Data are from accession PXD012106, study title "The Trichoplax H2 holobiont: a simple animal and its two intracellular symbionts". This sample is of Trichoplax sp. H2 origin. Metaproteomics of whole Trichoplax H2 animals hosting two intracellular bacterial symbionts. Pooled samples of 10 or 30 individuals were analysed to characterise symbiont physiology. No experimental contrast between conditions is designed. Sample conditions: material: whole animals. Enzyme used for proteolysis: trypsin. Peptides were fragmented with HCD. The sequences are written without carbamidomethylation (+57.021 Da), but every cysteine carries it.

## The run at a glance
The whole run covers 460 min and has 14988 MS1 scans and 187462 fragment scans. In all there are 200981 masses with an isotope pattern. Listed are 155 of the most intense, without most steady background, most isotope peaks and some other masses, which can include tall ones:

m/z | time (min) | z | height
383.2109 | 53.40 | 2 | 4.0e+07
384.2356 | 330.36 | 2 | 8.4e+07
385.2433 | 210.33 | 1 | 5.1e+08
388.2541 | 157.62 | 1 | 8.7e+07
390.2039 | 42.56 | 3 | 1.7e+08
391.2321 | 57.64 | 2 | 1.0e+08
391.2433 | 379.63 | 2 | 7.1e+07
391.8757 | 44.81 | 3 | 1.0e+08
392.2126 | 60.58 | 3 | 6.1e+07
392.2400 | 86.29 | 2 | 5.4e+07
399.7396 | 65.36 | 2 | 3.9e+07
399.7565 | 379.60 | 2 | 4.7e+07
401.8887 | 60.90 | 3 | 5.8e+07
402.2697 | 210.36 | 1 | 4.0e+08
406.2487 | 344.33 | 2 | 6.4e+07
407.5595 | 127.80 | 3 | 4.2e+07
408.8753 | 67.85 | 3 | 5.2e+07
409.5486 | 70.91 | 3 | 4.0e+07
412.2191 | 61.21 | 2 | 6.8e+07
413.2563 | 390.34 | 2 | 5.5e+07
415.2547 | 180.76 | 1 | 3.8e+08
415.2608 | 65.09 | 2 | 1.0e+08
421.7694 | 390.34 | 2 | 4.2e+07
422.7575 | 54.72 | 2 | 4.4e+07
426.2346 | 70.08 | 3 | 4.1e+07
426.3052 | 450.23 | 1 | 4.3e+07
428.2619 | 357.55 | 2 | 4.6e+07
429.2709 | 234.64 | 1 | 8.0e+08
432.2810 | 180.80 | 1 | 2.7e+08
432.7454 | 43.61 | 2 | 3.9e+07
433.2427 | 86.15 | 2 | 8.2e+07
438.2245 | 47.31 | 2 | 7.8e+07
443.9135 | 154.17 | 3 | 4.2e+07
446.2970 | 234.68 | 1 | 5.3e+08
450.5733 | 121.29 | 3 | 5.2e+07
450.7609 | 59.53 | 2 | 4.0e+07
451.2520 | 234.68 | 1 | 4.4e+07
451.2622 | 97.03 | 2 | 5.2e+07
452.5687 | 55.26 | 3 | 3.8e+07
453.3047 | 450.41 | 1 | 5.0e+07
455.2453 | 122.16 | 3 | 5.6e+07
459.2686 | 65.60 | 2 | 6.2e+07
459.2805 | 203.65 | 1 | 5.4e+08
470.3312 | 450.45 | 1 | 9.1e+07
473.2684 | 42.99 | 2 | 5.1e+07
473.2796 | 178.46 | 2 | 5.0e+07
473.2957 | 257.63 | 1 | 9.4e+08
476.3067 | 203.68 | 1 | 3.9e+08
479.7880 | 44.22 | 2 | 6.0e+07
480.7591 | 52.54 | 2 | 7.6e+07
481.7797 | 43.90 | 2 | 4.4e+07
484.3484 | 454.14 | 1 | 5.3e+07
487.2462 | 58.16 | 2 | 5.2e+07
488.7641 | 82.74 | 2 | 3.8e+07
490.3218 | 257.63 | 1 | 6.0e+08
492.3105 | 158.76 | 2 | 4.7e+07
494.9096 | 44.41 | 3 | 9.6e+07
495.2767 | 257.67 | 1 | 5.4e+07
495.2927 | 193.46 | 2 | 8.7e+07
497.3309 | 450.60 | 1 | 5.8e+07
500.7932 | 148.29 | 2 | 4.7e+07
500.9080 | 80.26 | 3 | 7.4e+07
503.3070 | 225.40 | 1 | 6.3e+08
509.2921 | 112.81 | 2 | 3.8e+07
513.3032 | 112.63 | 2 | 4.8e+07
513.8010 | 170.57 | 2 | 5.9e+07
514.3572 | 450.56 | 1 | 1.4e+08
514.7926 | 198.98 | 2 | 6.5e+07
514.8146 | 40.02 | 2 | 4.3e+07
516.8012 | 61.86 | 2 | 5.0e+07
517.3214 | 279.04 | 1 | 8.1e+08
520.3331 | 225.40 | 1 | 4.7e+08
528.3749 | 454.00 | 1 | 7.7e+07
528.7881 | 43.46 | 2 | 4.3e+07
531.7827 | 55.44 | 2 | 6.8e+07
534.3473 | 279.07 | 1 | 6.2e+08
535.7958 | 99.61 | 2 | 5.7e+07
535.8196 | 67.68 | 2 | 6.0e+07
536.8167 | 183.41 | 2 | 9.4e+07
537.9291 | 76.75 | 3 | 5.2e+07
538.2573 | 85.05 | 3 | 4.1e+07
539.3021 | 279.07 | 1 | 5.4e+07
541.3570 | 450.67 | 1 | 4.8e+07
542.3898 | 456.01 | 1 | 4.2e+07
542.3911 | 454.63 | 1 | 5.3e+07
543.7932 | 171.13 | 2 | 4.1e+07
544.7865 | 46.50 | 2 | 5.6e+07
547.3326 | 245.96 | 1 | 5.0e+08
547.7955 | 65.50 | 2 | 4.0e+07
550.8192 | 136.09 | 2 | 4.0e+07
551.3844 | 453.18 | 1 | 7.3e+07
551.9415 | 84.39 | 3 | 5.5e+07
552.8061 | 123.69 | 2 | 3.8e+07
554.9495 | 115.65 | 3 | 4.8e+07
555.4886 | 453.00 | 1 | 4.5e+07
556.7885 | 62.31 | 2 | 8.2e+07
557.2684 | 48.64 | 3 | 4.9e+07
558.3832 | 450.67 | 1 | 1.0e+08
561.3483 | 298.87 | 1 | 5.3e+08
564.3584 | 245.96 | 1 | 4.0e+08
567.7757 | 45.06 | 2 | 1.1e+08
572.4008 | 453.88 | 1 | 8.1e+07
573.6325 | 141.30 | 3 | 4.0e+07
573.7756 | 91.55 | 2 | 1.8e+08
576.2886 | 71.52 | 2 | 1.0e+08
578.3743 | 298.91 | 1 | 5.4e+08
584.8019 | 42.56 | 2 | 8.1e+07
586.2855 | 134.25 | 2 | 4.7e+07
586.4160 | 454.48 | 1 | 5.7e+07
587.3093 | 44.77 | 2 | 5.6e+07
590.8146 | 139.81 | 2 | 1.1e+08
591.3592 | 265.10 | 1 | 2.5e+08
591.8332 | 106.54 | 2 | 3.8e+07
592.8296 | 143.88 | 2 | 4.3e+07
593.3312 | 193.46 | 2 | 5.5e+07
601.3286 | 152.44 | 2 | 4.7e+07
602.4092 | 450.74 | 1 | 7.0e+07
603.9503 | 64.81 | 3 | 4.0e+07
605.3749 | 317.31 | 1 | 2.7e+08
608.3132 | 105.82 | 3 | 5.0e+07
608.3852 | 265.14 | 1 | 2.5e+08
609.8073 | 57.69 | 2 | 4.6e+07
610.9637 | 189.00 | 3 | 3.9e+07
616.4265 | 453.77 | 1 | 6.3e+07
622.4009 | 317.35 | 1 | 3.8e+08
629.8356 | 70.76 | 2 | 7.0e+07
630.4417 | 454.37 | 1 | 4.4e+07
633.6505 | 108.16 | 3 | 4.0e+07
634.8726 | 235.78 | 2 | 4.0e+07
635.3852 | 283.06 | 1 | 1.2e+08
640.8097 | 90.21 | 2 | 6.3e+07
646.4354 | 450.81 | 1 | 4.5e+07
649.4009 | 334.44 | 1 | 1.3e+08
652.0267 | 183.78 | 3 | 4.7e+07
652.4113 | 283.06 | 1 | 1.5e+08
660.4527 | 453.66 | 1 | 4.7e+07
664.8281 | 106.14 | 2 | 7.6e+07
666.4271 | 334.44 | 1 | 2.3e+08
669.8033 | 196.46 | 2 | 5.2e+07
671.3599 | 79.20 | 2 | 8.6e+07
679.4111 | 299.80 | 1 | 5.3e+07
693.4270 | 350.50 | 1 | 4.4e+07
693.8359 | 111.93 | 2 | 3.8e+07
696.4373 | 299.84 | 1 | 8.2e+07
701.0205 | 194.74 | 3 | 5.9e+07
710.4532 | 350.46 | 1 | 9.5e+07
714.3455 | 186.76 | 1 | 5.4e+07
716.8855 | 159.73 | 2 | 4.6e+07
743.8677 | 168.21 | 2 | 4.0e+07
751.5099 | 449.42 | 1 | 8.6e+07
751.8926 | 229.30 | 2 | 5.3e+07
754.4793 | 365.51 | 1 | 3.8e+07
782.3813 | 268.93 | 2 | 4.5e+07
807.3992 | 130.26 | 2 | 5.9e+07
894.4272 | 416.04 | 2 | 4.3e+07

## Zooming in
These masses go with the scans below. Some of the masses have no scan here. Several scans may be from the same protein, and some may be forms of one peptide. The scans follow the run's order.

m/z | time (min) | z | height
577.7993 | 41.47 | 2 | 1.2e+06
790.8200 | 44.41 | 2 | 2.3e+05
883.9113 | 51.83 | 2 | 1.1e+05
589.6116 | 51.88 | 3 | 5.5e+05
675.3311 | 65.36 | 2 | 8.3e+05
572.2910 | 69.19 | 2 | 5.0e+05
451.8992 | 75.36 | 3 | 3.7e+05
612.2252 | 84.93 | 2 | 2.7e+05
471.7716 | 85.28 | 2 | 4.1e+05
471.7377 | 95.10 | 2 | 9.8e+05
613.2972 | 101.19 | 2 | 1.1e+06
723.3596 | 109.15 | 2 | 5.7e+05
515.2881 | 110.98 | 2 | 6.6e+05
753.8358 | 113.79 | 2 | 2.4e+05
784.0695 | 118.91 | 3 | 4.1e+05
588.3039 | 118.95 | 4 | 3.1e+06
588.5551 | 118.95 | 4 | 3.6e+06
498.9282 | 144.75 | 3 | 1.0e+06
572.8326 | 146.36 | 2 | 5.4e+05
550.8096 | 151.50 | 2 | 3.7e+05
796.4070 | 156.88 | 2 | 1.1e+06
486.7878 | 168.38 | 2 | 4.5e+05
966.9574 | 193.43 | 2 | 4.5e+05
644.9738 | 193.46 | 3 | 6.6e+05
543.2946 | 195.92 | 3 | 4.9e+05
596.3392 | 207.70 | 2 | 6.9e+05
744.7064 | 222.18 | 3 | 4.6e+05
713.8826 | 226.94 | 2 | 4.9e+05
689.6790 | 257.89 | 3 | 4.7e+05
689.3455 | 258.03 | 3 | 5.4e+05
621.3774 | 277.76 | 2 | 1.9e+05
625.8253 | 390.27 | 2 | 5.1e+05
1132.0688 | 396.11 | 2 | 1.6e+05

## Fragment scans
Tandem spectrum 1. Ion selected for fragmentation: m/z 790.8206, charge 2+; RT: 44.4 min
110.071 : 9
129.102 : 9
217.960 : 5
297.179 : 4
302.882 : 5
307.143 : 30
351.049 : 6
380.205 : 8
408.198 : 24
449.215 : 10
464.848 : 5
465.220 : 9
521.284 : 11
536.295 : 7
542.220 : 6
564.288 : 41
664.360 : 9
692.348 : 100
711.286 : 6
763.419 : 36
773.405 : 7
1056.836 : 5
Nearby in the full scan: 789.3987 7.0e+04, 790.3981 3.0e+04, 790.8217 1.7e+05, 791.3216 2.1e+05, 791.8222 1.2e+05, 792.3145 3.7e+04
Interpreted peaks: nothing assigned
Best match: not identified

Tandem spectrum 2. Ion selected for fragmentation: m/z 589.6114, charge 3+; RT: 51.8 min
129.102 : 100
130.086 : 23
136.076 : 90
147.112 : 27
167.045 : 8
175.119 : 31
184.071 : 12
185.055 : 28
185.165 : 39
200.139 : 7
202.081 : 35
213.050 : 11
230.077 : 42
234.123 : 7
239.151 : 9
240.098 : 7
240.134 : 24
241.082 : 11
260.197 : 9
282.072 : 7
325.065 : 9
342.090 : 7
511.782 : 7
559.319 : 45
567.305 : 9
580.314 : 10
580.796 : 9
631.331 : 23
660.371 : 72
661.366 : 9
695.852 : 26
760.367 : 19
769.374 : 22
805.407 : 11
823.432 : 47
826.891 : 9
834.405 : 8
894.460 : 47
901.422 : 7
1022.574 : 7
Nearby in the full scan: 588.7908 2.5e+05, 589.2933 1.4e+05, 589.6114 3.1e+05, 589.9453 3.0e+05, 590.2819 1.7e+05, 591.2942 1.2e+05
Interpreted peaks: 147.112 y1 +K, 260.197 y2 +I, 559.319 y5 +GQN, 660.371 y6 +T, 823.432 y7 +Y, 894.460 y8 +A, 1022.574 y9 +K, 511.782 y9 2+, 769.374 y13 2+, 826.891 y14 2+ +D, 230.077 b2 +ND, 129.102 y1-H2O, 130.086 y1-NH3, 805.407 y7-H2O, 567.305 y10-NH3 2+, 631.331 y11-H2O 2+, 695.852 y12-H2O 2+, 760.367 y13-H2O 2+, 213.050 b2-NH3, 342.090 b3-NH3, 202.081 a2, 200.139 int(KA), 136.076 imm Y
Best match: NDEEEQKAYTGQNIK [99%]
From: Tr-type G domain-containing protein (TRIADDRAFT_53763, B3RQ36, Trichoplax adhaerens)

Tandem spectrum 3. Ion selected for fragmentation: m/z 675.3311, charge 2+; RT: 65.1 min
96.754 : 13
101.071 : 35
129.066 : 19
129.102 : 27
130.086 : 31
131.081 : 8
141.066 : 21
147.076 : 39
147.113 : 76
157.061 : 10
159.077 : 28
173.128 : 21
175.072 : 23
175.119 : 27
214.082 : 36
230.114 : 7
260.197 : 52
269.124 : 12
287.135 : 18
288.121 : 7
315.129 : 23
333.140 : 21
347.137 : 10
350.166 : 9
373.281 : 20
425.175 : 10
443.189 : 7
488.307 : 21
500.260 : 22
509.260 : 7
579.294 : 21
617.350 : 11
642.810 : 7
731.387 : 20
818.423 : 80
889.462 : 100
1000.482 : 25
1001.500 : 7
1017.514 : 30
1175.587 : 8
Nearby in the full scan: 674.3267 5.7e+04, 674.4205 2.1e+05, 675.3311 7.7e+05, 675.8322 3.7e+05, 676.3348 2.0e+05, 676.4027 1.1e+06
Interpreted peaks: 147.113 y1 +K, 260.197 y2 +I, 373.281 y3 +I, 488.307 y4 +D, 617.350 y5 +E, 731.387 y6 +N, 818.423 y7 +S, 889.462 y8 +A, 1017.514 y9 +Q, 509.260 y9 2+, 1175.587 y11 +GT, 175.072 b2 +SS, 333.140 b4 +GT, 129.102 y1-H2O, 130.086 y1-NH3, 1000.482 y9-NH3, 500.260 y9-H2O 2+, 579.294 y11-H2O 2+, 157.061 b2-H2O, 214.082 b3-H2O, 315.129 b4-H2O, 443.189 b5-H2O, 147.076 a2, 131.081 int(GT-CO), 141.066 int(GT-H2O), 159.077 int(GT), 230.114 int(TQ), 269.124 int(GTQ-H2O), 287.135 int(GTQ), 101.071 imm Q
Best match: SSGTQASNEDIIK [99%]
From: Mitochondrial proton/calcium exchanger protein (TRIADDRAFT_60795, B3S8Z2, Trichoplax adhaerens)

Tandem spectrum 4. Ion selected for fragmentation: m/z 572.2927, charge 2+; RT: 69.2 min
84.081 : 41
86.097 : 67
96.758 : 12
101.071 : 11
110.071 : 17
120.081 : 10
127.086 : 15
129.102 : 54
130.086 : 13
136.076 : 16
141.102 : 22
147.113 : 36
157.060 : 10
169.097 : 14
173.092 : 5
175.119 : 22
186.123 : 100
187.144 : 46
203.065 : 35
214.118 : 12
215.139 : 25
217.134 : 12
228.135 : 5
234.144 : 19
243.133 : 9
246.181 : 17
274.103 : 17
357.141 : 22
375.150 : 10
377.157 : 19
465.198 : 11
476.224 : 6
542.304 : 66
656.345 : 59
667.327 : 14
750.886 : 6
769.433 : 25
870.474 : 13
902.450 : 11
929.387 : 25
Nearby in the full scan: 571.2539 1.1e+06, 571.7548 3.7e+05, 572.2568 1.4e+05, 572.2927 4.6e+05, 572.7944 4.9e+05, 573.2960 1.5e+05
Interpreted peaks: 175.119 y1 +R, 542.304 y5, 656.345 y6 +N, 769.433 y7 +L, 870.474 y8 +T, 203.065 b2 +SD, 274.103 b3 +A, 375.150 b4 +T, 357.141 b4-H2O, 86.097 imm L/I
Best match: SDATLNPNGVR [99%]
From: Acetoacetyl-CoA synthetase (TRIADDRAFT_26822, B3RZ05, Trichoplax adhaerens)

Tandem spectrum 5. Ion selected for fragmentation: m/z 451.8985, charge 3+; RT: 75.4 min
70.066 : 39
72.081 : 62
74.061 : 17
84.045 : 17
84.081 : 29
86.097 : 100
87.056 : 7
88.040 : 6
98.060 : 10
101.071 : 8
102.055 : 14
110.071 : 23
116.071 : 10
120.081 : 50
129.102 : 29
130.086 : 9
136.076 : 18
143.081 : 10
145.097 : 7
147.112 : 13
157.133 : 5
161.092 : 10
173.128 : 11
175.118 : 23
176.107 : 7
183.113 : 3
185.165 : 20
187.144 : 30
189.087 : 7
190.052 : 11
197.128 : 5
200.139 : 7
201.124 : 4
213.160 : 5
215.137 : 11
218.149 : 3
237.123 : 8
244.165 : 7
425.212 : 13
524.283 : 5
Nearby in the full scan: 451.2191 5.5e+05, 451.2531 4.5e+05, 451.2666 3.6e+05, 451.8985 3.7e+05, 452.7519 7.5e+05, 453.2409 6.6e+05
Interpreted peaks: 175.118 y1 +R, 425.212 y3 +SY, 524.283 y4 +V, 72.081 imm V, 84.045 imm E-H2O, 84.081 imm K-NH3, 86.097 imm L/I, 102.055 imm E, 136.076 imm Y
Best match: KIICGEEVSYR [50%]
From: Acetoacetyl-CoA synthetase (TRIADDRAFT_26822, B3RZ05, Trichoplax adhaerens), if the peptide is right

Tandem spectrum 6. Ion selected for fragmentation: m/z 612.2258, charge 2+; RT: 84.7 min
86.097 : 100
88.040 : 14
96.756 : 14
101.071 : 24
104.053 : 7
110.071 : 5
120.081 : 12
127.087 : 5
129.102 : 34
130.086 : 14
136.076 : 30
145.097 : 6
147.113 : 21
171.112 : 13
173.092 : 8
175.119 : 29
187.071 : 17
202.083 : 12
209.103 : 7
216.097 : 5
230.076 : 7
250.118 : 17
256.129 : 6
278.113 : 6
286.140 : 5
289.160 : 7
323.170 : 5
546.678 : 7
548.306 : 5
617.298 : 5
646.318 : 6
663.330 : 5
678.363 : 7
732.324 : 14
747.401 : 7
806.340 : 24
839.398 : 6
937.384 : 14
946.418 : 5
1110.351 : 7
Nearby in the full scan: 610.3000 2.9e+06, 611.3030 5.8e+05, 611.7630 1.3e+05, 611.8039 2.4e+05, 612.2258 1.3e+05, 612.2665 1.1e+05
Interpreted peaks: nothing assigned
Best match: no reliable match

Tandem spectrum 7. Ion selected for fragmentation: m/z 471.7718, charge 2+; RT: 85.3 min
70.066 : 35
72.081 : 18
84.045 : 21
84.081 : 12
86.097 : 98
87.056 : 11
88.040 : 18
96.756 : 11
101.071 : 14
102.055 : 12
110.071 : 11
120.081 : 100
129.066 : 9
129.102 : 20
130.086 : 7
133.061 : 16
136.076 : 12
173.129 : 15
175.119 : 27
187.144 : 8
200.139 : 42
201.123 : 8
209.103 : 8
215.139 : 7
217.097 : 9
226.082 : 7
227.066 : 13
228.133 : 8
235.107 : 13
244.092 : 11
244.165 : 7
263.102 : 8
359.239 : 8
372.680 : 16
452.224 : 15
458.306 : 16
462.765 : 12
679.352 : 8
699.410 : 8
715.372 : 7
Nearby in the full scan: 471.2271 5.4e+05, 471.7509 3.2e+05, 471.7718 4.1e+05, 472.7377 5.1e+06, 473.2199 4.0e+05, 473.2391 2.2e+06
Interpreted peaks: 175.119 y1 +R, 359.239 y3 +IA, 458.306 y4 +V, 244.092 b2 +QD, 226.082 b2-H2O, 227.066 b2-NH3, 101.071 a1, 462.765 prec-H2O 2+, 72.081 imm V, 84.045 imm Q-NH3, 86.097 imm L/I, 88.040 imm D
Best match: QDQIVIAR [99%]
From: Tr-type G domain-containing protein (TRIADDRAFT_53763, B3RQ36, Trichoplax adhaerens)

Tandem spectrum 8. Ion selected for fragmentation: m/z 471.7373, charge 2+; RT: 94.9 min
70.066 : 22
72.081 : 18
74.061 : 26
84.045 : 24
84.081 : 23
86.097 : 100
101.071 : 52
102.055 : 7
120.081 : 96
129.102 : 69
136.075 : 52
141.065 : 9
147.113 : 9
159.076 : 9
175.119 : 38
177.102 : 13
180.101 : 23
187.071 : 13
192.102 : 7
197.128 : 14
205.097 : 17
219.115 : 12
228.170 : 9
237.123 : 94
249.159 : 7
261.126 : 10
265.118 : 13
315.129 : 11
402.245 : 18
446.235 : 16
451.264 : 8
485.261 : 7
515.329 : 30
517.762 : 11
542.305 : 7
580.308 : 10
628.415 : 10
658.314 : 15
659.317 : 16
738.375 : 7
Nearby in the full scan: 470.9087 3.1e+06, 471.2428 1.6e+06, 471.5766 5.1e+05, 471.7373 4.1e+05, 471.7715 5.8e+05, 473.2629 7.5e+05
Interpreted peaks: 175.119 y1 +R, 451.264 y3 +IY, 580.308 y4 +E, 738.375 y6 +SA, 205.097 b2 +FG, 177.102 a2, 84.045 imm E-H2O, 86.097 imm L/I, 102.055 imm E, 120.081 imm F, 136.075 imm Y
Best match: FGSAEIYR [99%]
From: Acetoacetyl-CoA synthetase (TRIADDRAFT_26822, B3RZ05, Trichoplax adhaerens)
Probable second peptide in the scan: ADQILINR (2+), giving 187.071 b2, 315.129 b3, 402.245 y3, 515.329 y4, 628.415 y5

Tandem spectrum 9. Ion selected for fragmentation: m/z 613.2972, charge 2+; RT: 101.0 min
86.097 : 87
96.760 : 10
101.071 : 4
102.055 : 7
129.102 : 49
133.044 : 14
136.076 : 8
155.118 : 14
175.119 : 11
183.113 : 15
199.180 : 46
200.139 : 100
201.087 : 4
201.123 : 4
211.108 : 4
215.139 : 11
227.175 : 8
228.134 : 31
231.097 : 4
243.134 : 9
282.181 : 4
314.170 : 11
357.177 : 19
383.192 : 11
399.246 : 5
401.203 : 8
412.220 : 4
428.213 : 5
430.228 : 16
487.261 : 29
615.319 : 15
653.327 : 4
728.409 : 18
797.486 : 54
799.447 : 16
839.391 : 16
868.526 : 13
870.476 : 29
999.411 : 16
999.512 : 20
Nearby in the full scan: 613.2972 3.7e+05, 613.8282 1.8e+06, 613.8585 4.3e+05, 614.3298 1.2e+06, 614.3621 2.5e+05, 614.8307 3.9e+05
Interpreted peaks: 175.119 y1 +R, 653.327 y5, 839.391 y7 +GE, 999.411 y8 +C, 227.175 b2 +II, 199.180 a2, 86.097 imm L/I, 102.055 imm E, 133.044 imm C(cam), 136.076 imm Y
Best match: IICGEEVSYR [90%]
From: Acetoacetyl-CoA synthetase (TRIADDRAFT_26822, B3RZ05, Trichoplax adhaerens)
Probable second peptide in the scan: NIEAAIQPNTR (2+), giving 228.134 b2, 357.177 b3, 428.213 b4, 487.261 y4, 615.319 y5, 728.409 y6, 870.476 y8

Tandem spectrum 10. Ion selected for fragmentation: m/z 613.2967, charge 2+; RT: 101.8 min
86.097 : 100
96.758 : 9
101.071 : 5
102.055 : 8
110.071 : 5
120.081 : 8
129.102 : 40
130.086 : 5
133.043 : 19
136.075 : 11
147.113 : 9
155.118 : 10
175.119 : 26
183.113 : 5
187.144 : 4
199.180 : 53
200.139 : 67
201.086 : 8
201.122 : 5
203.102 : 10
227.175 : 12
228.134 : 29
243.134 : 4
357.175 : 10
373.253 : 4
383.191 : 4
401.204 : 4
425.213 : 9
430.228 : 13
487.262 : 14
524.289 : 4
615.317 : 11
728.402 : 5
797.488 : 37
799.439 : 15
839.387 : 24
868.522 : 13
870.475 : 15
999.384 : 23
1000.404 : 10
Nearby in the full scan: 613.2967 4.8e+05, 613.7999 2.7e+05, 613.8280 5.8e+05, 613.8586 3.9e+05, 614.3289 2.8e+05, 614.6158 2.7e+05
Same precursor as scan 9. Shared peaks include that scan's b2, y1 and y7.
Interpreted peaks: 175.119 y1 +R, 425.213 y3 +SY, 839.387 y7, 227.175 b2 +II, 199.180 a2, 86.097 imm L/I, 102.055 imm E, 133.043 imm C(cam), 136.075 imm Y
Best match: IICGEEVSYR [99%]
From: Acetoacetyl-CoA synthetase (TRIADDRAFT_26822, B3RZ05, Trichoplax adhaerens)
Probable second peptide in the scan: NIEAAIQPNTR (2+), giving 228.134 b2, 357.175 b3, 487.262 y4, 615.317 y5, 728.402 y6, 799.439 y7, 870.475 y8

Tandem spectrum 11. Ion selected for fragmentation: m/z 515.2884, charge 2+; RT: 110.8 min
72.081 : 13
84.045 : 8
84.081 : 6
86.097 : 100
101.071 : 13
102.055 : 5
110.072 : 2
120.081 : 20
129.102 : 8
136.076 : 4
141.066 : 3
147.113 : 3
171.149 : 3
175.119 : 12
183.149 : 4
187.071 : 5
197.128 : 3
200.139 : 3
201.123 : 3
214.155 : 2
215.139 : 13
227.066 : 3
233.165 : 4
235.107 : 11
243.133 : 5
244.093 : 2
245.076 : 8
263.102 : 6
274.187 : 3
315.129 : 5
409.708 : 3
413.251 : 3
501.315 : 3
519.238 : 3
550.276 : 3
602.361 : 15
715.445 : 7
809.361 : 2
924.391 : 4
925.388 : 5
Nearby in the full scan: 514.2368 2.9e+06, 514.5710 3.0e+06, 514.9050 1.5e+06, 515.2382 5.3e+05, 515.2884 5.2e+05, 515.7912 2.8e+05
Interpreted peaks: 175.119 y1 +R, 274.187 y2 +V, 501.315 y4 +NI, 602.361 y5 +T, 715.445 y6 +I, 187.071 b2 +AD, 315.129 b3 +Q, 413.251 y7-H2O 2+, 197.128 int(IT-H2O), 215.139 int(IT), 244.093 int(DQ), 72.081 imm V, 84.045 imm Q-NH3, 86.097 imm L/I, 101.071 imm Q
Best match: ADQITNIVR [99%]
From: Mitochondrial proton/calcium exchanger protein (TRIADDRAFT_60795, B3S8Z2, Trichoplax adhaerens)

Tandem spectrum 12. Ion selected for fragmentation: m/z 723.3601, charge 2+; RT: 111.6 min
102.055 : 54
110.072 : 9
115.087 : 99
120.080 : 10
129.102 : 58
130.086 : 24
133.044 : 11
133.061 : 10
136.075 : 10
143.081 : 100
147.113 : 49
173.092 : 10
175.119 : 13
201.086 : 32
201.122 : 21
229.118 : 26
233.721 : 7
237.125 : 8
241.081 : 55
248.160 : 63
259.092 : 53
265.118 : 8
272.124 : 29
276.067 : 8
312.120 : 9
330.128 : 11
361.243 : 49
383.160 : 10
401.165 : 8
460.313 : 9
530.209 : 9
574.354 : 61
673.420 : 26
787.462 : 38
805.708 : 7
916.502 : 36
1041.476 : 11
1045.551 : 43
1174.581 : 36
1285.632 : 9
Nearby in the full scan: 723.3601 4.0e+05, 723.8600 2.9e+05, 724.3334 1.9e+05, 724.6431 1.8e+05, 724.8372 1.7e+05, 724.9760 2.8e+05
Interpreted peaks: nothing assigned
Best match: none found

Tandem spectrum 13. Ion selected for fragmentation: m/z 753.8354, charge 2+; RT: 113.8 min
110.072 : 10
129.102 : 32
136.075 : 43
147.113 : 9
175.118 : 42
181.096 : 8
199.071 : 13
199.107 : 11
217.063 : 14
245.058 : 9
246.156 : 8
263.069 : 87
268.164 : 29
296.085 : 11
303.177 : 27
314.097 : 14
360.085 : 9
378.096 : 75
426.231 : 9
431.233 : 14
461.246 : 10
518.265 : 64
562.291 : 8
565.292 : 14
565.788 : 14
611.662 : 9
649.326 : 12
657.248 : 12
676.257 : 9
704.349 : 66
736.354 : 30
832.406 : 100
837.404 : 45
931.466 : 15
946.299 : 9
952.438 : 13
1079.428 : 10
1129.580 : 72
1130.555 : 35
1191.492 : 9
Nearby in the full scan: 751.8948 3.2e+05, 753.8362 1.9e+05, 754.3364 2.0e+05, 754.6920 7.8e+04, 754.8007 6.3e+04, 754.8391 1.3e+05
Interpreted peaks: 175.118 y1 +R, 303.177 y2 +Q, 431.233 y3 +Q, 518.265 y4 +S, 704.349 y5 +W, 832.406 y6 +Q, 931.466 y7 +V, 1129.580 y9 +PT, 565.292 y9 2+, 263.069 b2 +M(ox)D, 378.096 b3 +D, 199.071 b2-CH4SO, 245.058 b2-H2O, 314.097 b3-CH4SO, 360.085 b3-H2O, 657.248 b6-H2O, 181.096 int(PT-H2O), 199.107 int(PT)
Best match: M(ox)DDPTVQWSQQR [99%]
From: Tr-type G domain-containing protein (TRIADDRAFT_53763, B3RQ36, Trichoplax adhaerens)

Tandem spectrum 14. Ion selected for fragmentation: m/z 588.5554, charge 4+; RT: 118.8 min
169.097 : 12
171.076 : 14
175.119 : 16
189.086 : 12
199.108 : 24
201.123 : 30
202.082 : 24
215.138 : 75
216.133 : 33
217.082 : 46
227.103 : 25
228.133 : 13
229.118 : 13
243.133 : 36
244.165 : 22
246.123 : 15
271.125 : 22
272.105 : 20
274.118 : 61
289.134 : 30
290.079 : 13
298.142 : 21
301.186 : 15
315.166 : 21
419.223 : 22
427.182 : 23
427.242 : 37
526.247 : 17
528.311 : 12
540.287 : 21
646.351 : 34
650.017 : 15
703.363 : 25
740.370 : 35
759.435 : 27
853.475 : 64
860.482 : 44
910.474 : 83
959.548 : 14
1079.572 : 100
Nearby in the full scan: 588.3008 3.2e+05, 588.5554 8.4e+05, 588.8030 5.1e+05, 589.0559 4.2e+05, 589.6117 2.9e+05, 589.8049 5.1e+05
Interpreted peaks: 244.165 y2 +PK, 301.186 y3 +G, 528.311 y5 +NL, 853.475 y8 +PEV, 427.242 y8 2+, 1079.572 y10 +PE, 540.287 y10 2+, 910.474 y17 2+, 650.017 y18 3+ +K, 703.363 y19 3+ +C, 243.133 b2 +IE, 215.138 a2, 169.097 int(PA), 199.108 int(PE-CO), 201.123 int(EV-CO), 216.133 int(SK), 227.103 int(PE), 228.133 int(NL), 229.118 int(EV), 289.134 int(CK), 290.079 int(EC), 298.142 int(PAE), 427.182 int(PAEE), 526.247 int(PAEEV)
Best match: IECKPAEEVSKPEPEVNLGPK isolated at M+1 [90%]
From: Tr-type G domain-containing protein (TRIADDRAFT_53763, B3RQ36, Trichoplax adhaerens)

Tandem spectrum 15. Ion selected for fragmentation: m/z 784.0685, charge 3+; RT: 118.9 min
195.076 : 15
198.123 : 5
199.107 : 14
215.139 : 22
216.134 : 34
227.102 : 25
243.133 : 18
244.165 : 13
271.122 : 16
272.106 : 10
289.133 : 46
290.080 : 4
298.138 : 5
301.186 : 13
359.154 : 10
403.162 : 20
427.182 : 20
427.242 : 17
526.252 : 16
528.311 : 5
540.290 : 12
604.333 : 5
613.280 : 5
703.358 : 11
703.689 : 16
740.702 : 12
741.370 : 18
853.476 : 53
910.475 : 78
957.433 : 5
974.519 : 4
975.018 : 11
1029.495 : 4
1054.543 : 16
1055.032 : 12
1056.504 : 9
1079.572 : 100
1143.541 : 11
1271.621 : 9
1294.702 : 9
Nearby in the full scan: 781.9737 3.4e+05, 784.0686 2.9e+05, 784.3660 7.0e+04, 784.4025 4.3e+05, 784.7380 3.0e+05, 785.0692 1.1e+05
Interpreted peaks: 244.165 y2 +PK, 301.186 y3 +G, 528.311 y5 +NL, 853.476 y8 +PEV, 427.242 y8 2+, 1079.572 y10 +PE, 540.290 y10 2+, 604.333 y11 2+ +K, 1294.702 y12 +S, 910.475 y17 2+, 974.519 y18 2+ +K, 1054.543 y19 2+ +C, 703.358 y19 3+, 243.133 b2 +IE, 403.162 b3 +C, 957.433 b8, 1056.504 b9 +V, 1143.541 b10 +S, 1271.621 b11 +K, 215.139 a2, 198.123 int(SK-H2O), 199.107 int(PE-CO), 216.134 int(SK), 227.102 int(PE), 289.133 int(CK), 290.080 int(EC), 298.138 int(PAE), 427.182 int(PAEE), 526.252 int(PAEEV), 613.280 int(PAEEVS), 703.689 y19 3+ M+1
Best match: IECKPAEEVSKPEPEVNLGPK [99%]
From: Tr-type G domain-containing protein (TRIADDRAFT_53763, B3RQ36, Trichoplax adhaerens)

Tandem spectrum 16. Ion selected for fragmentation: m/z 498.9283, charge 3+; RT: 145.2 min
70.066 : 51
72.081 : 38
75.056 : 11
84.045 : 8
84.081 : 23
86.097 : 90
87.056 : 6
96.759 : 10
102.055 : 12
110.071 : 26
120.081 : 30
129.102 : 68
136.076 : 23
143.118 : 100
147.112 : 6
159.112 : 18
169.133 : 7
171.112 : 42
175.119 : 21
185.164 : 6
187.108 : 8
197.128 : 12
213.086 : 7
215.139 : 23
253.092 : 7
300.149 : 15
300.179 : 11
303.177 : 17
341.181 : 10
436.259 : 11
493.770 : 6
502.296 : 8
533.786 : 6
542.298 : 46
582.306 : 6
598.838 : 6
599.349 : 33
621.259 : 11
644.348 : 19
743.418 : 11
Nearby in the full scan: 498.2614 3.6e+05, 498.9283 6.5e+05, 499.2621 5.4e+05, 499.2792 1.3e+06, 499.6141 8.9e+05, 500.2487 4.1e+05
Interpreted peaks: 175.119 y1 +R, 502.296 y4 +VID, 599.349 y5 +P, 300.179 y5 2+, 253.092 b2 +HD, 621.259 b6, 70.066 imm P, 72.081 imm V, 84.081 imm K-NH3, 86.097 imm L/I, 110.071 imm H, 120.081 imm F
Best match: HDDGPVKFPVIDR [90%]
From: Tr-type G domain-containing protein (TRIADDRAFT_53763, B3RQ36, Trichoplax adhaerens)

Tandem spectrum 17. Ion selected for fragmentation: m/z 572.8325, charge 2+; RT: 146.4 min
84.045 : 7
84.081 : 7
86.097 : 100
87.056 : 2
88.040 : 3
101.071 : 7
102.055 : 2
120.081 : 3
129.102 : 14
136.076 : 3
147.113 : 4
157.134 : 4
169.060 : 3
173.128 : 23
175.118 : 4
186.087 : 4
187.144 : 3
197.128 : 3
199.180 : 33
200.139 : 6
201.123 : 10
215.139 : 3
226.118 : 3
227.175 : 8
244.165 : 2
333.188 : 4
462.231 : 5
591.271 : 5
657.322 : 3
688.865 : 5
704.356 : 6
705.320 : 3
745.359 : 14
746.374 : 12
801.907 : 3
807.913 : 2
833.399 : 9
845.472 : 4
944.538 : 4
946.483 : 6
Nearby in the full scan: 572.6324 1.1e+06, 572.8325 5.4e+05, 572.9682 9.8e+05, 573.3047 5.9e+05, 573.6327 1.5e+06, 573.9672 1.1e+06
Interpreted peaks: 147.113 y1 +K, 845.472 y8, 944.538 y9 +V, 201.123 b2 +TV, 129.102 y1-H2O, 173.128 a2, 187.144 int(TL-CO), 197.128 int(TL-H2O), 215.139 int(TL), 84.045 imm E-H2O, 84.081 imm K-NH3, 86.097 imm L/I, 87.056 imm N, 102.055 imm E
Best match: TVVNGLATLEK [90%]
From: Acetoacetyl-CoA synthetase (TRIADDRAFT_26822, B3RZ05, Trichoplax adhaerens)
Probable second peptide in the scan: ILGQDDKIELEETGR (3+), giving 175.118 y1, 227.175 b2, 333.188 y3, 462.231 y4, 591.271 y5, 704.356 y6, 833.399 y7, 946.483 y8

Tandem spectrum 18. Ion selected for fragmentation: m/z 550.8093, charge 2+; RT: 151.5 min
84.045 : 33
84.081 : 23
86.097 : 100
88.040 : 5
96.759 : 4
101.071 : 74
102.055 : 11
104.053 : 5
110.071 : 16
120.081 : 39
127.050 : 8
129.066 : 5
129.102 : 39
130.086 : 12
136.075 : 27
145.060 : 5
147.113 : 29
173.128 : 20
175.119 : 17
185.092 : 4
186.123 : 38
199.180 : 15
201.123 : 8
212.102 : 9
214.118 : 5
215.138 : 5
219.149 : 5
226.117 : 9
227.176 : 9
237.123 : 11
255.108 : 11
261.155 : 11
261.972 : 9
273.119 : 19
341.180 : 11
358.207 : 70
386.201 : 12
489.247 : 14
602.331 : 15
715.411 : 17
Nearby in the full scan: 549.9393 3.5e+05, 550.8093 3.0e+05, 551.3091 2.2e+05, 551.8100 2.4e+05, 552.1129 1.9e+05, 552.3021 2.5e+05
Interpreted peaks: 147.113 y1 +K, 261.155 y2 +N, 358.207 y3 +P, 489.247 y4 +M, 602.331 y5 +L, 715.411 y6 +I, 145.060 b2 +GS, 273.119 b3 +Q, 386.201 b4 +L, 129.102 y1-H2O, 130.086 y1-NH3, 341.180 y3-NH3, 127.050 b2-H2O, 255.108 b3-H2O, 199.180 int(LI-CO), 212.102 int(PN), 227.176 int(LI), 84.045 imm Q-NH3, 84.081 imm K-NH3, 86.097 imm L/I, 101.071 imm Q, 104.053 imm M
Best match: GSQLILMPNK [99%]
From: Tr-type G domain-containing protein (TRIADDRAFT_53763, B3RQ36, Trichoplax adhaerens)

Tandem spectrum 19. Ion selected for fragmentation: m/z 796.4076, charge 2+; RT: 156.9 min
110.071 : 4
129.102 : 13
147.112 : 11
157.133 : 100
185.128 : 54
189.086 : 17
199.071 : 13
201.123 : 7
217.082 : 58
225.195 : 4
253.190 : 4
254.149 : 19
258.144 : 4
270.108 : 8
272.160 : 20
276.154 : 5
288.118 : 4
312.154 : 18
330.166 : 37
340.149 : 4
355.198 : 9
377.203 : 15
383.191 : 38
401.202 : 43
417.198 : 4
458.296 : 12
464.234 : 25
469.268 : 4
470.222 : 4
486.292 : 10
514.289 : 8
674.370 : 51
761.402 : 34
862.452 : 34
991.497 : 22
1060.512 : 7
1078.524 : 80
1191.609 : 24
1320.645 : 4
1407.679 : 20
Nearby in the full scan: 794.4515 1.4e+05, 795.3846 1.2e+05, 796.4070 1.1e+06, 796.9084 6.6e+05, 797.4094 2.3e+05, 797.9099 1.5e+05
Interpreted peaks: 147.112 y1 +K, 276.154 y2 +E, 377.203 y3 +T, 464.234 y4 +S, 674.370 y6 +PL, 761.402 y7 +S, 862.452 y8 +T, 991.497 y9 +E, 1078.524 y10 +S, 1191.609 y11 +L, 1320.645 y12 +E, 1407.679 y13 +S, 185.128 b2 +AI, 272.160 b3 +S, 401.202 b4 +E, 514.289 b5 +L, 129.102 y1-H2O, 258.144 y2-H2O, 1060.512 y10-H2O, 254.149 b3-H2O, 383.191 b4-H2O, 157.133 a2, 486.292 a5, 189.086 int(TS), 199.071 int(SE-H2O), 201.123 int(IS), 217.082 int(SE), 312.154 int(ISE-H2O), 330.166 int(ISE), 417.198 int(SELS)
Best match: AISELSETSPLSTEK [99%]
From: Mitochondrial proton/calcium exchanger protein (TRIADDRAFT_60795, B3S8Z2, Trichoplax adhaerens)

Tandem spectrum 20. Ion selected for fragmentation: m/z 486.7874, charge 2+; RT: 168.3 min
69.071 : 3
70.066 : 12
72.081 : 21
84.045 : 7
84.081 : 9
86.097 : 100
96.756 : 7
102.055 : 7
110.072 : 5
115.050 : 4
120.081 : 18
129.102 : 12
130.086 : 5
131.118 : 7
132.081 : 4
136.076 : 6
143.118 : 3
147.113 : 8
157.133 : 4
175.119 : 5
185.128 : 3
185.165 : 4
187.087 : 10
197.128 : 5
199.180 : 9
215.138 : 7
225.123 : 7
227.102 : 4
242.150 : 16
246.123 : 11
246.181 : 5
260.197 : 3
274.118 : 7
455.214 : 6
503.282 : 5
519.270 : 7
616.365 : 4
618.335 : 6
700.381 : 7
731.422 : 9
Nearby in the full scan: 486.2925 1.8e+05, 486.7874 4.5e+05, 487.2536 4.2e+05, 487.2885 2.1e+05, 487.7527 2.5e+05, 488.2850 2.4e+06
Interpreted peaks: 175.119 y1 +R, 519.270 y4 +ALC, 618.335 y5 +V, 731.422 y6 +L, 242.150 b2 +LQ, 225.123 b2-NH3, 157.133 int(AL-CO), 185.128 int(AL), 72.081 imm V, 84.045 imm Q-NH3, 86.097 imm L/I
Best match: LQLVALCR [75%]
From: Mitochondrial proton/calcium exchanger protein (TRIADDRAFT_60795, B3S8Z2, Trichoplax adhaerens), if the peptide is right

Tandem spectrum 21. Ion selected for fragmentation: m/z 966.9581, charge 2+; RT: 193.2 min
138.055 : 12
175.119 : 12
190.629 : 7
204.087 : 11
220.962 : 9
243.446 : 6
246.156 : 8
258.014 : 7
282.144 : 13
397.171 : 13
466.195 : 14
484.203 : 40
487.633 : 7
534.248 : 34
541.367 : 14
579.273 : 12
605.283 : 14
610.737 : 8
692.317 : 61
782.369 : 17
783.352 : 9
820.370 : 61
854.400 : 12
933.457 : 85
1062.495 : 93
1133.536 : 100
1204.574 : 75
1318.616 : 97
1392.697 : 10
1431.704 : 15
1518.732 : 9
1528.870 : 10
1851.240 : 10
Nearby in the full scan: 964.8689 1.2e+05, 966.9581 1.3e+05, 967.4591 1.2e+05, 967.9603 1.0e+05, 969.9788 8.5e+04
Interpreted peaks: 175.119 y1 +R, 246.156 y2 +A, 534.248 y4 +CQ, 605.283 y5 +A, 692.317 y6 +S, 820.370 y7 +Q, 933.457 y8 +L, 1062.495 y9 +E, 1133.536 y10 +A, 1204.574 y11 +A, 1318.616 y12 +N, 1431.704 y13 +L, 1518.732 y14 +S, 282.144 b3-H2O, 397.171 b4-H2O, 484.203 b5-H2O, 782.369 b8-H2O, 783.352 b8-NH3
Best match: EGIDSLNAAELQSACQAR [99%]
From: Mitochondrial proton/calcium exchanger protein (TRIADDRAFT_60795, B3S8Z2, Trichoplax adhaerens)

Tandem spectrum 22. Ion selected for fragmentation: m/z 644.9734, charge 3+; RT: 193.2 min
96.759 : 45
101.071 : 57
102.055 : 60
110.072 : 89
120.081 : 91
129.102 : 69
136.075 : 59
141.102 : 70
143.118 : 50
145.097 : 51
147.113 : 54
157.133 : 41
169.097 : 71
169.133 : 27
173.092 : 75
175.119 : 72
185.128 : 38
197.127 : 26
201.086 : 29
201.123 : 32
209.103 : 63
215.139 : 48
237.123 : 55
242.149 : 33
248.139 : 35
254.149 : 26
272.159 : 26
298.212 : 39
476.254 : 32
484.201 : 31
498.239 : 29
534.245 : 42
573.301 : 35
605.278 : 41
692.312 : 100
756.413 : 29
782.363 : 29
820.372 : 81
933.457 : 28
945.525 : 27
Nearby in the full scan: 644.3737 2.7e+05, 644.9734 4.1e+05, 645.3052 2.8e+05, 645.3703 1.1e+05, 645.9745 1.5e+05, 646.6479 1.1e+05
The same neutral mass as scan 21, at another charge and at about the same time. Shared peaks include scan 21's y1, y4, y5, y6, y7 and y8.
Interpreted peaks: 175.119 y1 +R, 534.245 y4 +CQA, 605.278 y5 +A, 692.312 y6 +S, 820.372 y7 +Q, 933.457 y8 +L, 484.201 b5-H2O, 782.363 b8-H2O, 102.055 a1, 272.159 a3, 101.071 imm Q
Best match: EGIDSLNAAELQSACQAR [90%]
From: Mitochondrial proton/calcium exchanger protein (TRIADDRAFT_60795, B3S8Z2, Trichoplax adhaerens)

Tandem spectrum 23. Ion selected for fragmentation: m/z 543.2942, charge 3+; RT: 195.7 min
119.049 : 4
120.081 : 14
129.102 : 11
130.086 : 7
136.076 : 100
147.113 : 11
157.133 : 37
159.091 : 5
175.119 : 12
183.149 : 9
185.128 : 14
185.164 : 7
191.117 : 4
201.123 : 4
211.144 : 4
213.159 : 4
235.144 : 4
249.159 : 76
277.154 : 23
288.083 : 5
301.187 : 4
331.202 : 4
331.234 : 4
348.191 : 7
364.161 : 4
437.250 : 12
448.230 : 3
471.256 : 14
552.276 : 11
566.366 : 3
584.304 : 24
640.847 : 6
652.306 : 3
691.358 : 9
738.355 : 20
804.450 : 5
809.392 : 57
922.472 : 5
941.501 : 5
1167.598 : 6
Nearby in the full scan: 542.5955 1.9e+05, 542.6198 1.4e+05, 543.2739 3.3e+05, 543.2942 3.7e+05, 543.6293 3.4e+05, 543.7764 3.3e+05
Interpreted peaks: 147.113 y1 +K, 331.234 y3 +AL, 691.358 y7, 804.450 y8 +L, 941.501 y9 +H, 471.256 y9 2+, 1167.598 y11 +PE, 584.304 y11 2+, 640.847 y12 2+ +L, 185.128 b2 +AL, 348.191 b3 +Y, 129.102 y1-H2O, 130.086 y1-NH3, 157.133 a2, 183.149 int(LP-CO), 201.123 int(LS), 211.144 int(LP), 249.159 int(LY-CO), 277.154 int(LY), 364.161 int(PEH), 136.076 imm Y
Best match: ALYLPEHLSASDALK [99%]
From: Mitochondrial proton/calcium exchanger protein (TRIADDRAFT_60795, B3S8Z2, Trichoplax adhaerens)

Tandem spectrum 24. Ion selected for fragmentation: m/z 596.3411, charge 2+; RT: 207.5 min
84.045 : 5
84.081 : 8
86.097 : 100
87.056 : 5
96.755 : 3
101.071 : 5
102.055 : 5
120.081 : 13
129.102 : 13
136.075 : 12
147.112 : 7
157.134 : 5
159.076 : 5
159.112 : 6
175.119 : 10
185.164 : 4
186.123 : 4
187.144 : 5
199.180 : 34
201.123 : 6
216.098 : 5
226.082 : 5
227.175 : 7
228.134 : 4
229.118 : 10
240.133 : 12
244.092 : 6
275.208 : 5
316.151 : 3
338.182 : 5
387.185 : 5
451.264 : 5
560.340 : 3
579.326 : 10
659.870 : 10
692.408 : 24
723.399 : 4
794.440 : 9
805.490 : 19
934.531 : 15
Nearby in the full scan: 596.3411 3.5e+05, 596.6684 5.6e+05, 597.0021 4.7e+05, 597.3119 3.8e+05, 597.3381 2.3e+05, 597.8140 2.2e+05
Interpreted peaks: 175.119 y1 +R, 338.182 y2 +Y, 451.264 y3 +I, 579.326 y4 +Q, 692.408 y5 +L, 805.490 y6 +I, 934.531 y7 +E, 159.076 b2 +AS, 387.185 b4 +VE, 240.133 b3-H2O, 723.399 b7-H2O, 199.180 int(IL-CO), 201.123 int(VE-CO), 227.175 int(IL), 229.118 int(VE), 316.151 int(SVE), 84.045 imm E-H2O, 86.097 imm L/I, 101.071 imm Q, 102.055 imm E, 136.075 imm Y
Best match: ASVEILQIYR [99%]
From: Tr-type G domain-containing protein (TRIADDRAFT_53763, B3RQ36, Trichoplax adhaerens)

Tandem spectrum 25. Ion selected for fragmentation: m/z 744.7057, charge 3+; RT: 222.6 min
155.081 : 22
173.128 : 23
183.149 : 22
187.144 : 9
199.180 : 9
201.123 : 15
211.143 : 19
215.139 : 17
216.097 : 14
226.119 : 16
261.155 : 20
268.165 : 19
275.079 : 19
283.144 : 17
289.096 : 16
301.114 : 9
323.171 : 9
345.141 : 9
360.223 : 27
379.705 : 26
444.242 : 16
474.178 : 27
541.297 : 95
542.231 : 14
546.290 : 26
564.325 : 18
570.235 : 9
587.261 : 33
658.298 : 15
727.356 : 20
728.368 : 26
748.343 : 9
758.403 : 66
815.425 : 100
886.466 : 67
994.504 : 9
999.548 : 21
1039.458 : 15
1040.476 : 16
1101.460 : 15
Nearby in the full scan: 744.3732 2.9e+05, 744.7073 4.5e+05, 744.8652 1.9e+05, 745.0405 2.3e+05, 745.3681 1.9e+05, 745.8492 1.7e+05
Interpreted peaks: nothing assigned
Best match: unassigned

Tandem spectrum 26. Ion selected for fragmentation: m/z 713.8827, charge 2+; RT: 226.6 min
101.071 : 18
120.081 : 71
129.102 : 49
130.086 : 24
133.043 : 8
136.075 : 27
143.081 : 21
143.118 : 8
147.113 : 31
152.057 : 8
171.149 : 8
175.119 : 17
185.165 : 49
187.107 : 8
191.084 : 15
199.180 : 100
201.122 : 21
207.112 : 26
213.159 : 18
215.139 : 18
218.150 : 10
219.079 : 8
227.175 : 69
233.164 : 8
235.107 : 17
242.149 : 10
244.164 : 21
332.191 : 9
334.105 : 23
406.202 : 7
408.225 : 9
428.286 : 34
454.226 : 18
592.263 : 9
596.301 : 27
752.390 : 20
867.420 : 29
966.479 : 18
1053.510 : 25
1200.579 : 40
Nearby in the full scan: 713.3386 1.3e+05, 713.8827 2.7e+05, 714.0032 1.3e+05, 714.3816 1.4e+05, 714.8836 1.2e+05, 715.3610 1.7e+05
Interpreted peaks: 147.113 y1 +K, 218.150 y2 +A, 332.191 y3 +N, 596.301 y5 +TY, 752.390 y7 +GV, 867.420 y8 +D, 966.479 y9 +V, 1053.510 y10 +S, 1200.579 y11 +F, 227.175 b2 +II, 129.102 y1-H2O, 130.086 y1-NH3, 201.122 y2-NH3, 199.180 a2, 187.107 int(SV), 207.112 int(FS-CO), 235.107 int(FS), 120.081 imm F, 136.075 imm Y
Best match: IIFSVDGVTYNAK [99%]
From: Acetoacetyl-CoA synthetase (TRIADDRAFT_26822, B3RZ05, Trichoplax adhaerens)

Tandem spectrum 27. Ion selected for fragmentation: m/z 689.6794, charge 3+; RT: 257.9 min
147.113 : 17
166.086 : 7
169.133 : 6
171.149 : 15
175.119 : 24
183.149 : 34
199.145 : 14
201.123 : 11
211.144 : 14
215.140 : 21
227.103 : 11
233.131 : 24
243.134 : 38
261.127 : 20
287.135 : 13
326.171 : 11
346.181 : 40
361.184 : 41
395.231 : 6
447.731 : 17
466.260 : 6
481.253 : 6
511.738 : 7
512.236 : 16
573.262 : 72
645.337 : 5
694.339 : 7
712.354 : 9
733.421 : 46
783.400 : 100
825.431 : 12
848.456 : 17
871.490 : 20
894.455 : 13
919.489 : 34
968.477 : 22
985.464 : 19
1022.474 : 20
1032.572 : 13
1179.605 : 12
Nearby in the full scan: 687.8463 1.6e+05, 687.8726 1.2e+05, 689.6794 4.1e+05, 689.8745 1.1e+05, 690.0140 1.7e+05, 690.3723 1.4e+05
Interpreted peaks: 175.119 y1 +R, 361.184 y3 +GE, 573.262 y5 +PD, 287.135 y5 2+, 783.400 y7 +PI, 968.477 y9 +GQ, 211.144 b2 +IP, 712.354 b7, 825.431 b8 +L, 985.464 b9 +C, 694.339 b7-H2O, 183.149 a2, 201.123 int(SL), 227.103 int(PE), 326.171 int(PEV), 512.236 int(PEVAD)
Best match: IPEVADSLCIGQPIPDGER isolated at M+1 [99%]
From: Acetoacetyl-CoA synthetase (TRIADDRAFT_26822, B3RZ05, Trichoplax adhaerens)

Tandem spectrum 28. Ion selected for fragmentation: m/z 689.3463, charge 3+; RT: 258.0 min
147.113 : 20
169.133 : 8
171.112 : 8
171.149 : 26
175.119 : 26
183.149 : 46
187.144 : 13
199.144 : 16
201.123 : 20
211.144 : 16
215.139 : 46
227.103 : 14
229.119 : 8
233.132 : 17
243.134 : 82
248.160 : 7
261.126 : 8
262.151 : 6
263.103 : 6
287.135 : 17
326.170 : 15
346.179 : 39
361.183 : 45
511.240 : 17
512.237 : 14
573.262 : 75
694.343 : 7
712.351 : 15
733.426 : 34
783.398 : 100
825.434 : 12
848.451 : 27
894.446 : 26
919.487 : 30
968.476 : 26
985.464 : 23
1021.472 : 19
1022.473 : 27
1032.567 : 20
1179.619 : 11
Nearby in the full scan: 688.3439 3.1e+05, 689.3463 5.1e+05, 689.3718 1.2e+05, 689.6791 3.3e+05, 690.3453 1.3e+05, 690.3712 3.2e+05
Interpreted peaks: 175.119 y1 +R, 361.183 y3 +GE, 573.262 y5 +PD, 287.135 y5 2+, 783.398 y7 +PI, 968.476 y9 +GQ, 211.144 b2 +IP, 712.351 b7, 825.434 b8 +L, 985.464 b9 +C, 694.343 b7-H2O, 183.149 a2, 171.112 int(VA), 201.123 int(SL), 227.103 int(PE), 229.119 int(EV), 326.170 int(PEV), 512.237 int(PEVAD)
Best match: IPEVADSLCIGQPIPDGER [99%]
From: Acetoacetyl-CoA synthetase (TRIADDRAFT_26822, B3RZ05, Trichoplax adhaerens)
Probable second peptide in the scan: VVM(ox)LADPVAAFTK (2+), giving 147.113 y1, 199.144 b2, 248.160 y2, 346.179 b3, 733.426 y7, 848.451 y8, 919.487 y9, 1032.567 y10

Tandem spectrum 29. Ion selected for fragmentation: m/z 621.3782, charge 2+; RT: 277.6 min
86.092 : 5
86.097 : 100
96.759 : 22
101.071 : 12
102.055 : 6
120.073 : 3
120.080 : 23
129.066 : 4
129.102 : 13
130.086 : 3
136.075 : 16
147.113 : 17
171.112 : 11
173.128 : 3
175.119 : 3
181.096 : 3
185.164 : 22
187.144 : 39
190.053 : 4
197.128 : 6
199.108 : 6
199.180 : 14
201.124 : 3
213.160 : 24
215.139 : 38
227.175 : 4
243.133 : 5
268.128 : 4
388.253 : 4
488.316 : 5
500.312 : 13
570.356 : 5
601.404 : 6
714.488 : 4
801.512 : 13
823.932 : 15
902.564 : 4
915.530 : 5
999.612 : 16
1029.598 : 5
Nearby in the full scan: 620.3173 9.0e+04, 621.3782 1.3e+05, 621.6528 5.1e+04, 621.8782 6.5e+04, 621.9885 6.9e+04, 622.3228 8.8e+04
Interpreted peaks: 175.119 y1 +R, 488.316 y4 +LLS, 601.404 y5 +L, 714.488 y6 +L, 801.512 y7 +S, 902.564 y8 +T, 999.612 y9 +P, 500.312 y9 2+, 243.133 b2 +EI, 102.055 a1, 215.139 a2, 171.112 int(PT-CO), 173.128 int(SL-CO), 181.096 int(PT-H2O), 199.108 int(PT), 199.180 int(LL-CO), 201.124 int(SL), 227.175 int(LL), 86.097 imm L/I
Best match: EIPTSLLLLSR [99%]
From: Mitochondrial proton/calcium exchanger protein (TRIADDRAFT_60795, B3S8Z2, Trichoplax adhaerens)

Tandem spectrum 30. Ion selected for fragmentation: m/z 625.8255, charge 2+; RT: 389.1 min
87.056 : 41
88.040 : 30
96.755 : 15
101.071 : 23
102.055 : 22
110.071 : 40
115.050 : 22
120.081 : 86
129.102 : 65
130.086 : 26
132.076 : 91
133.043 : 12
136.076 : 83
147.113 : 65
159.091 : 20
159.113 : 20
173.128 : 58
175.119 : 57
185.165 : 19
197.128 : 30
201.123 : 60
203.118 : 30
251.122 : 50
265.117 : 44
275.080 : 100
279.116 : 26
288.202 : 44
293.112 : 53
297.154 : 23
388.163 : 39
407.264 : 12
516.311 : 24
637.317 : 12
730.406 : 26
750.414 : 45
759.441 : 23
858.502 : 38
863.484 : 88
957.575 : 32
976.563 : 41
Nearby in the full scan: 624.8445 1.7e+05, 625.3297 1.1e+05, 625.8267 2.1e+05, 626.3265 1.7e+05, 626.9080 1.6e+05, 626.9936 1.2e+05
Interpreted peaks: 147.113 y1 +K, 407.264 y3 +FL, 637.317 y5 +DD, 863.484 y7 +LL, 976.563 y8 +I, 275.080 b2 +NC, 388.163 b3 +I, 129.102 y1-H2O, 130.086 y1-NH3, 87.056 a1, 88.040 imm D, 120.081 imm F, 133.043 imm C(cam)
Best match: NCILLDDFLK [99%]
From: Acetoacetyl-CoA synthetase (TRIADDRAFT_26822, B3RZ05, Trichoplax adhaerens)

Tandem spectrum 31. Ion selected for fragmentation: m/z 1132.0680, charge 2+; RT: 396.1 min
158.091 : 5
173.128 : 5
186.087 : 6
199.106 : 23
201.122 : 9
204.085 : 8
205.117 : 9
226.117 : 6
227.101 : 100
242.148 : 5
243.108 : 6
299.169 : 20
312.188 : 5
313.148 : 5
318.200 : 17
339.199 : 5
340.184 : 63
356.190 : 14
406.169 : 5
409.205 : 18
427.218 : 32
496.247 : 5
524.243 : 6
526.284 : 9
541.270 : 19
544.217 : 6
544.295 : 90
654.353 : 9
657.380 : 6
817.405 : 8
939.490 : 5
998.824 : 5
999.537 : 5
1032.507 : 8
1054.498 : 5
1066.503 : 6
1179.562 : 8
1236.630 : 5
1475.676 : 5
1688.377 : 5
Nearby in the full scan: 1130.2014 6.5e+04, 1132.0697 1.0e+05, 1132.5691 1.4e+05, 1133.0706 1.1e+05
Interpreted peaks: 205.117 y2 +SV, 318.200 y3 +L, 544.295 y5 +PE, 657.380 y6 +L, 186.087 b2 +NA, 299.169 b3 +L, 541.270 b5 +QN, 939.490 b9, 1054.498 b10 +D, 526.284 y5-H2O, 524.243 b5-NH3, 1475.676 b13-NH3, 158.091 a2, 313.148 int(NPT), 340.184 int(LPE), 356.190 int(LQN), 406.169 int(YQN), 427.218 int(PELS)
Best match: NALQNPTSLDFYQNLPELSV [90%]
From: Acetoacetyl-CoA synthetase (TRIADDRAFT_26822, B3RZ05, Trichoplax adhaerens)

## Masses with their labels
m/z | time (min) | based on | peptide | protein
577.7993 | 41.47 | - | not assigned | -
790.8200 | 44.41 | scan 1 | not assigned | -
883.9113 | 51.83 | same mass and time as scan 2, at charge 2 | NDEEEQKAYTGQNIK | Tr-type G domain-containing protein (B3RQ36)
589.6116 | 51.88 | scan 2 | NDEEEQKAYTGQNIK | Tr-type G domain-containing protein (B3RQ36)
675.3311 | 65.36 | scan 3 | SSGTQASNEDIIK | Mitochondrial proton/calcium exchanger protein (B3S8Z2)
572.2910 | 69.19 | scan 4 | SDATLNPNGVR | Acetoacetyl-CoA synthetase (B3RZ05)
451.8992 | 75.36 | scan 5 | KIICGEEVSYR (uncertain) | Acetoacetyl-CoA synthetase (B3RZ05), if the peptide is right
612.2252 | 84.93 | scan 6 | not assigned | -
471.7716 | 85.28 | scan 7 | QDQIVIAR | Tr-type G domain-containing protein (B3RQ36)
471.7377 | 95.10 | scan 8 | FGSAEIYR | Acetoacetyl-CoA synthetase (B3RZ05)
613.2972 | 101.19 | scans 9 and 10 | IICGEEVSYR | Acetoacetyl-CoA synthetase (B3RZ05)
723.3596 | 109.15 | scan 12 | not assigned | -
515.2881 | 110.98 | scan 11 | ADQITNIVR | Mitochondrial proton/calcium exchanger protein (B3S8Z2)
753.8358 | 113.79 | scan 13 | M(ox)DDPTVQWSQQR | Tr-type G domain-containing protein (B3RQ36)
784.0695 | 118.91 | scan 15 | IECKPAEEVSKPEPEVNLGPK | Tr-type G domain-containing protein (B3RQ36)
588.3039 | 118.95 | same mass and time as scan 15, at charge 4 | IECKPAEEVSKPEPEVNLGPK | Tr-type G domain-containing protein (B3RQ36)
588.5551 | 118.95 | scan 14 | IECKPAEEVSKPEPEVNLGPK isolated at M+1 | Tr-type G domain-containing protein (B3RQ36)
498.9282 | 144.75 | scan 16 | HDDGPVKFPVIDR | Tr-type G domain-containing protein (B3RQ36)
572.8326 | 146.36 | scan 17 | TVVNGLATLEK | Acetoacetyl-CoA synthetase (B3RZ05)
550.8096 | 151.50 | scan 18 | GSQLILMPNK | Tr-type G domain-containing protein (B3RQ36)
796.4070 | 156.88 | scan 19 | AISELSETSPLSTEK | Mitochondrial proton/calcium exchanger protein (B3S8Z2)
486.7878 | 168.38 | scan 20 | LQLVALCR (uncertain) | Mitochondrial proton/calcium exchanger protein (B3S8Z2), if the peptide is right
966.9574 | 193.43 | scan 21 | EGIDSLNAAELQSACQAR | Mitochondrial proton/calcium exchanger protein (B3S8Z2)
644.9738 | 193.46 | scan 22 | EGIDSLNAAELQSACQAR | Mitochondrial proton/calcium exchanger protein (B3S8Z2)
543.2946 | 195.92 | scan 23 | ALYLPEHLSASDALK | Mitochondrial proton/calcium exchanger protein (B3S8Z2)
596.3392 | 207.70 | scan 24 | ASVEILQIYR | Tr-type G domain-containing protein (B3RQ36)
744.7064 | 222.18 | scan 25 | not assigned | -
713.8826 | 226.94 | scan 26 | IIFSVDGVTYNAK | Acetoacetyl-CoA synthetase (B3RZ05)
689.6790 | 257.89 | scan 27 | IPEVADSLCIGQPIPDGER isolated at M+1 | Acetoacetyl-CoA synthetase (B3RZ05)
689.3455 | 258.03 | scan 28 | IPEVADSLCIGQPIPDGER | Acetoacetyl-CoA synthetase (B3RZ05)
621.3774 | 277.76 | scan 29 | EIPTSLLLLSR | Mitochondrial proton/calcium exchanger protein (B3S8Z2)
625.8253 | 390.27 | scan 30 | NCILLDDFLK | Acetoacetyl-CoA synthetase (B3RZ05)
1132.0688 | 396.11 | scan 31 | NALQNPTSLDFYQNLPELSV | Acetoacetyl-CoA synthetase (B3RZ05)

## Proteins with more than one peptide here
- Scans 2, 7, 13, 14, 15, 16, 18 and 24: 7 peptides of Tr-type G domain-containing protein (TRIADDRAFT_53763, B3RQ36, Trichoplax adhaerens). These scans cover residues 108-128, 279-290, 356-368, 388-422 and 508-515 of its 564 residues.
- Scans 3, 11, 19, 21, 22, 23 and 29: 6 peptides of Mitochondrial proton/calcium exchanger protein (TRIADDRAFT_60795, B3S8Z2, Trichoplax adhaerens). These scans cover residues 338-350, 408-425, 452-477, 585-599 and 738-746 of its 764 residues. Scan 20 may belong here too.
- Scans 4, 8, 9, 10, 17, 26, 27, 28, 30 and 31: 8 peptides of Acetoacetyl-CoA synthetase (TRIADDRAFT_26822, B3RZ05, Trichoplax adhaerens). These scans cover residues 195-207, 217-227, 247-256, 534-552, 557-575 and 635-664 of its 664 residues. Scan 5 may belong here too.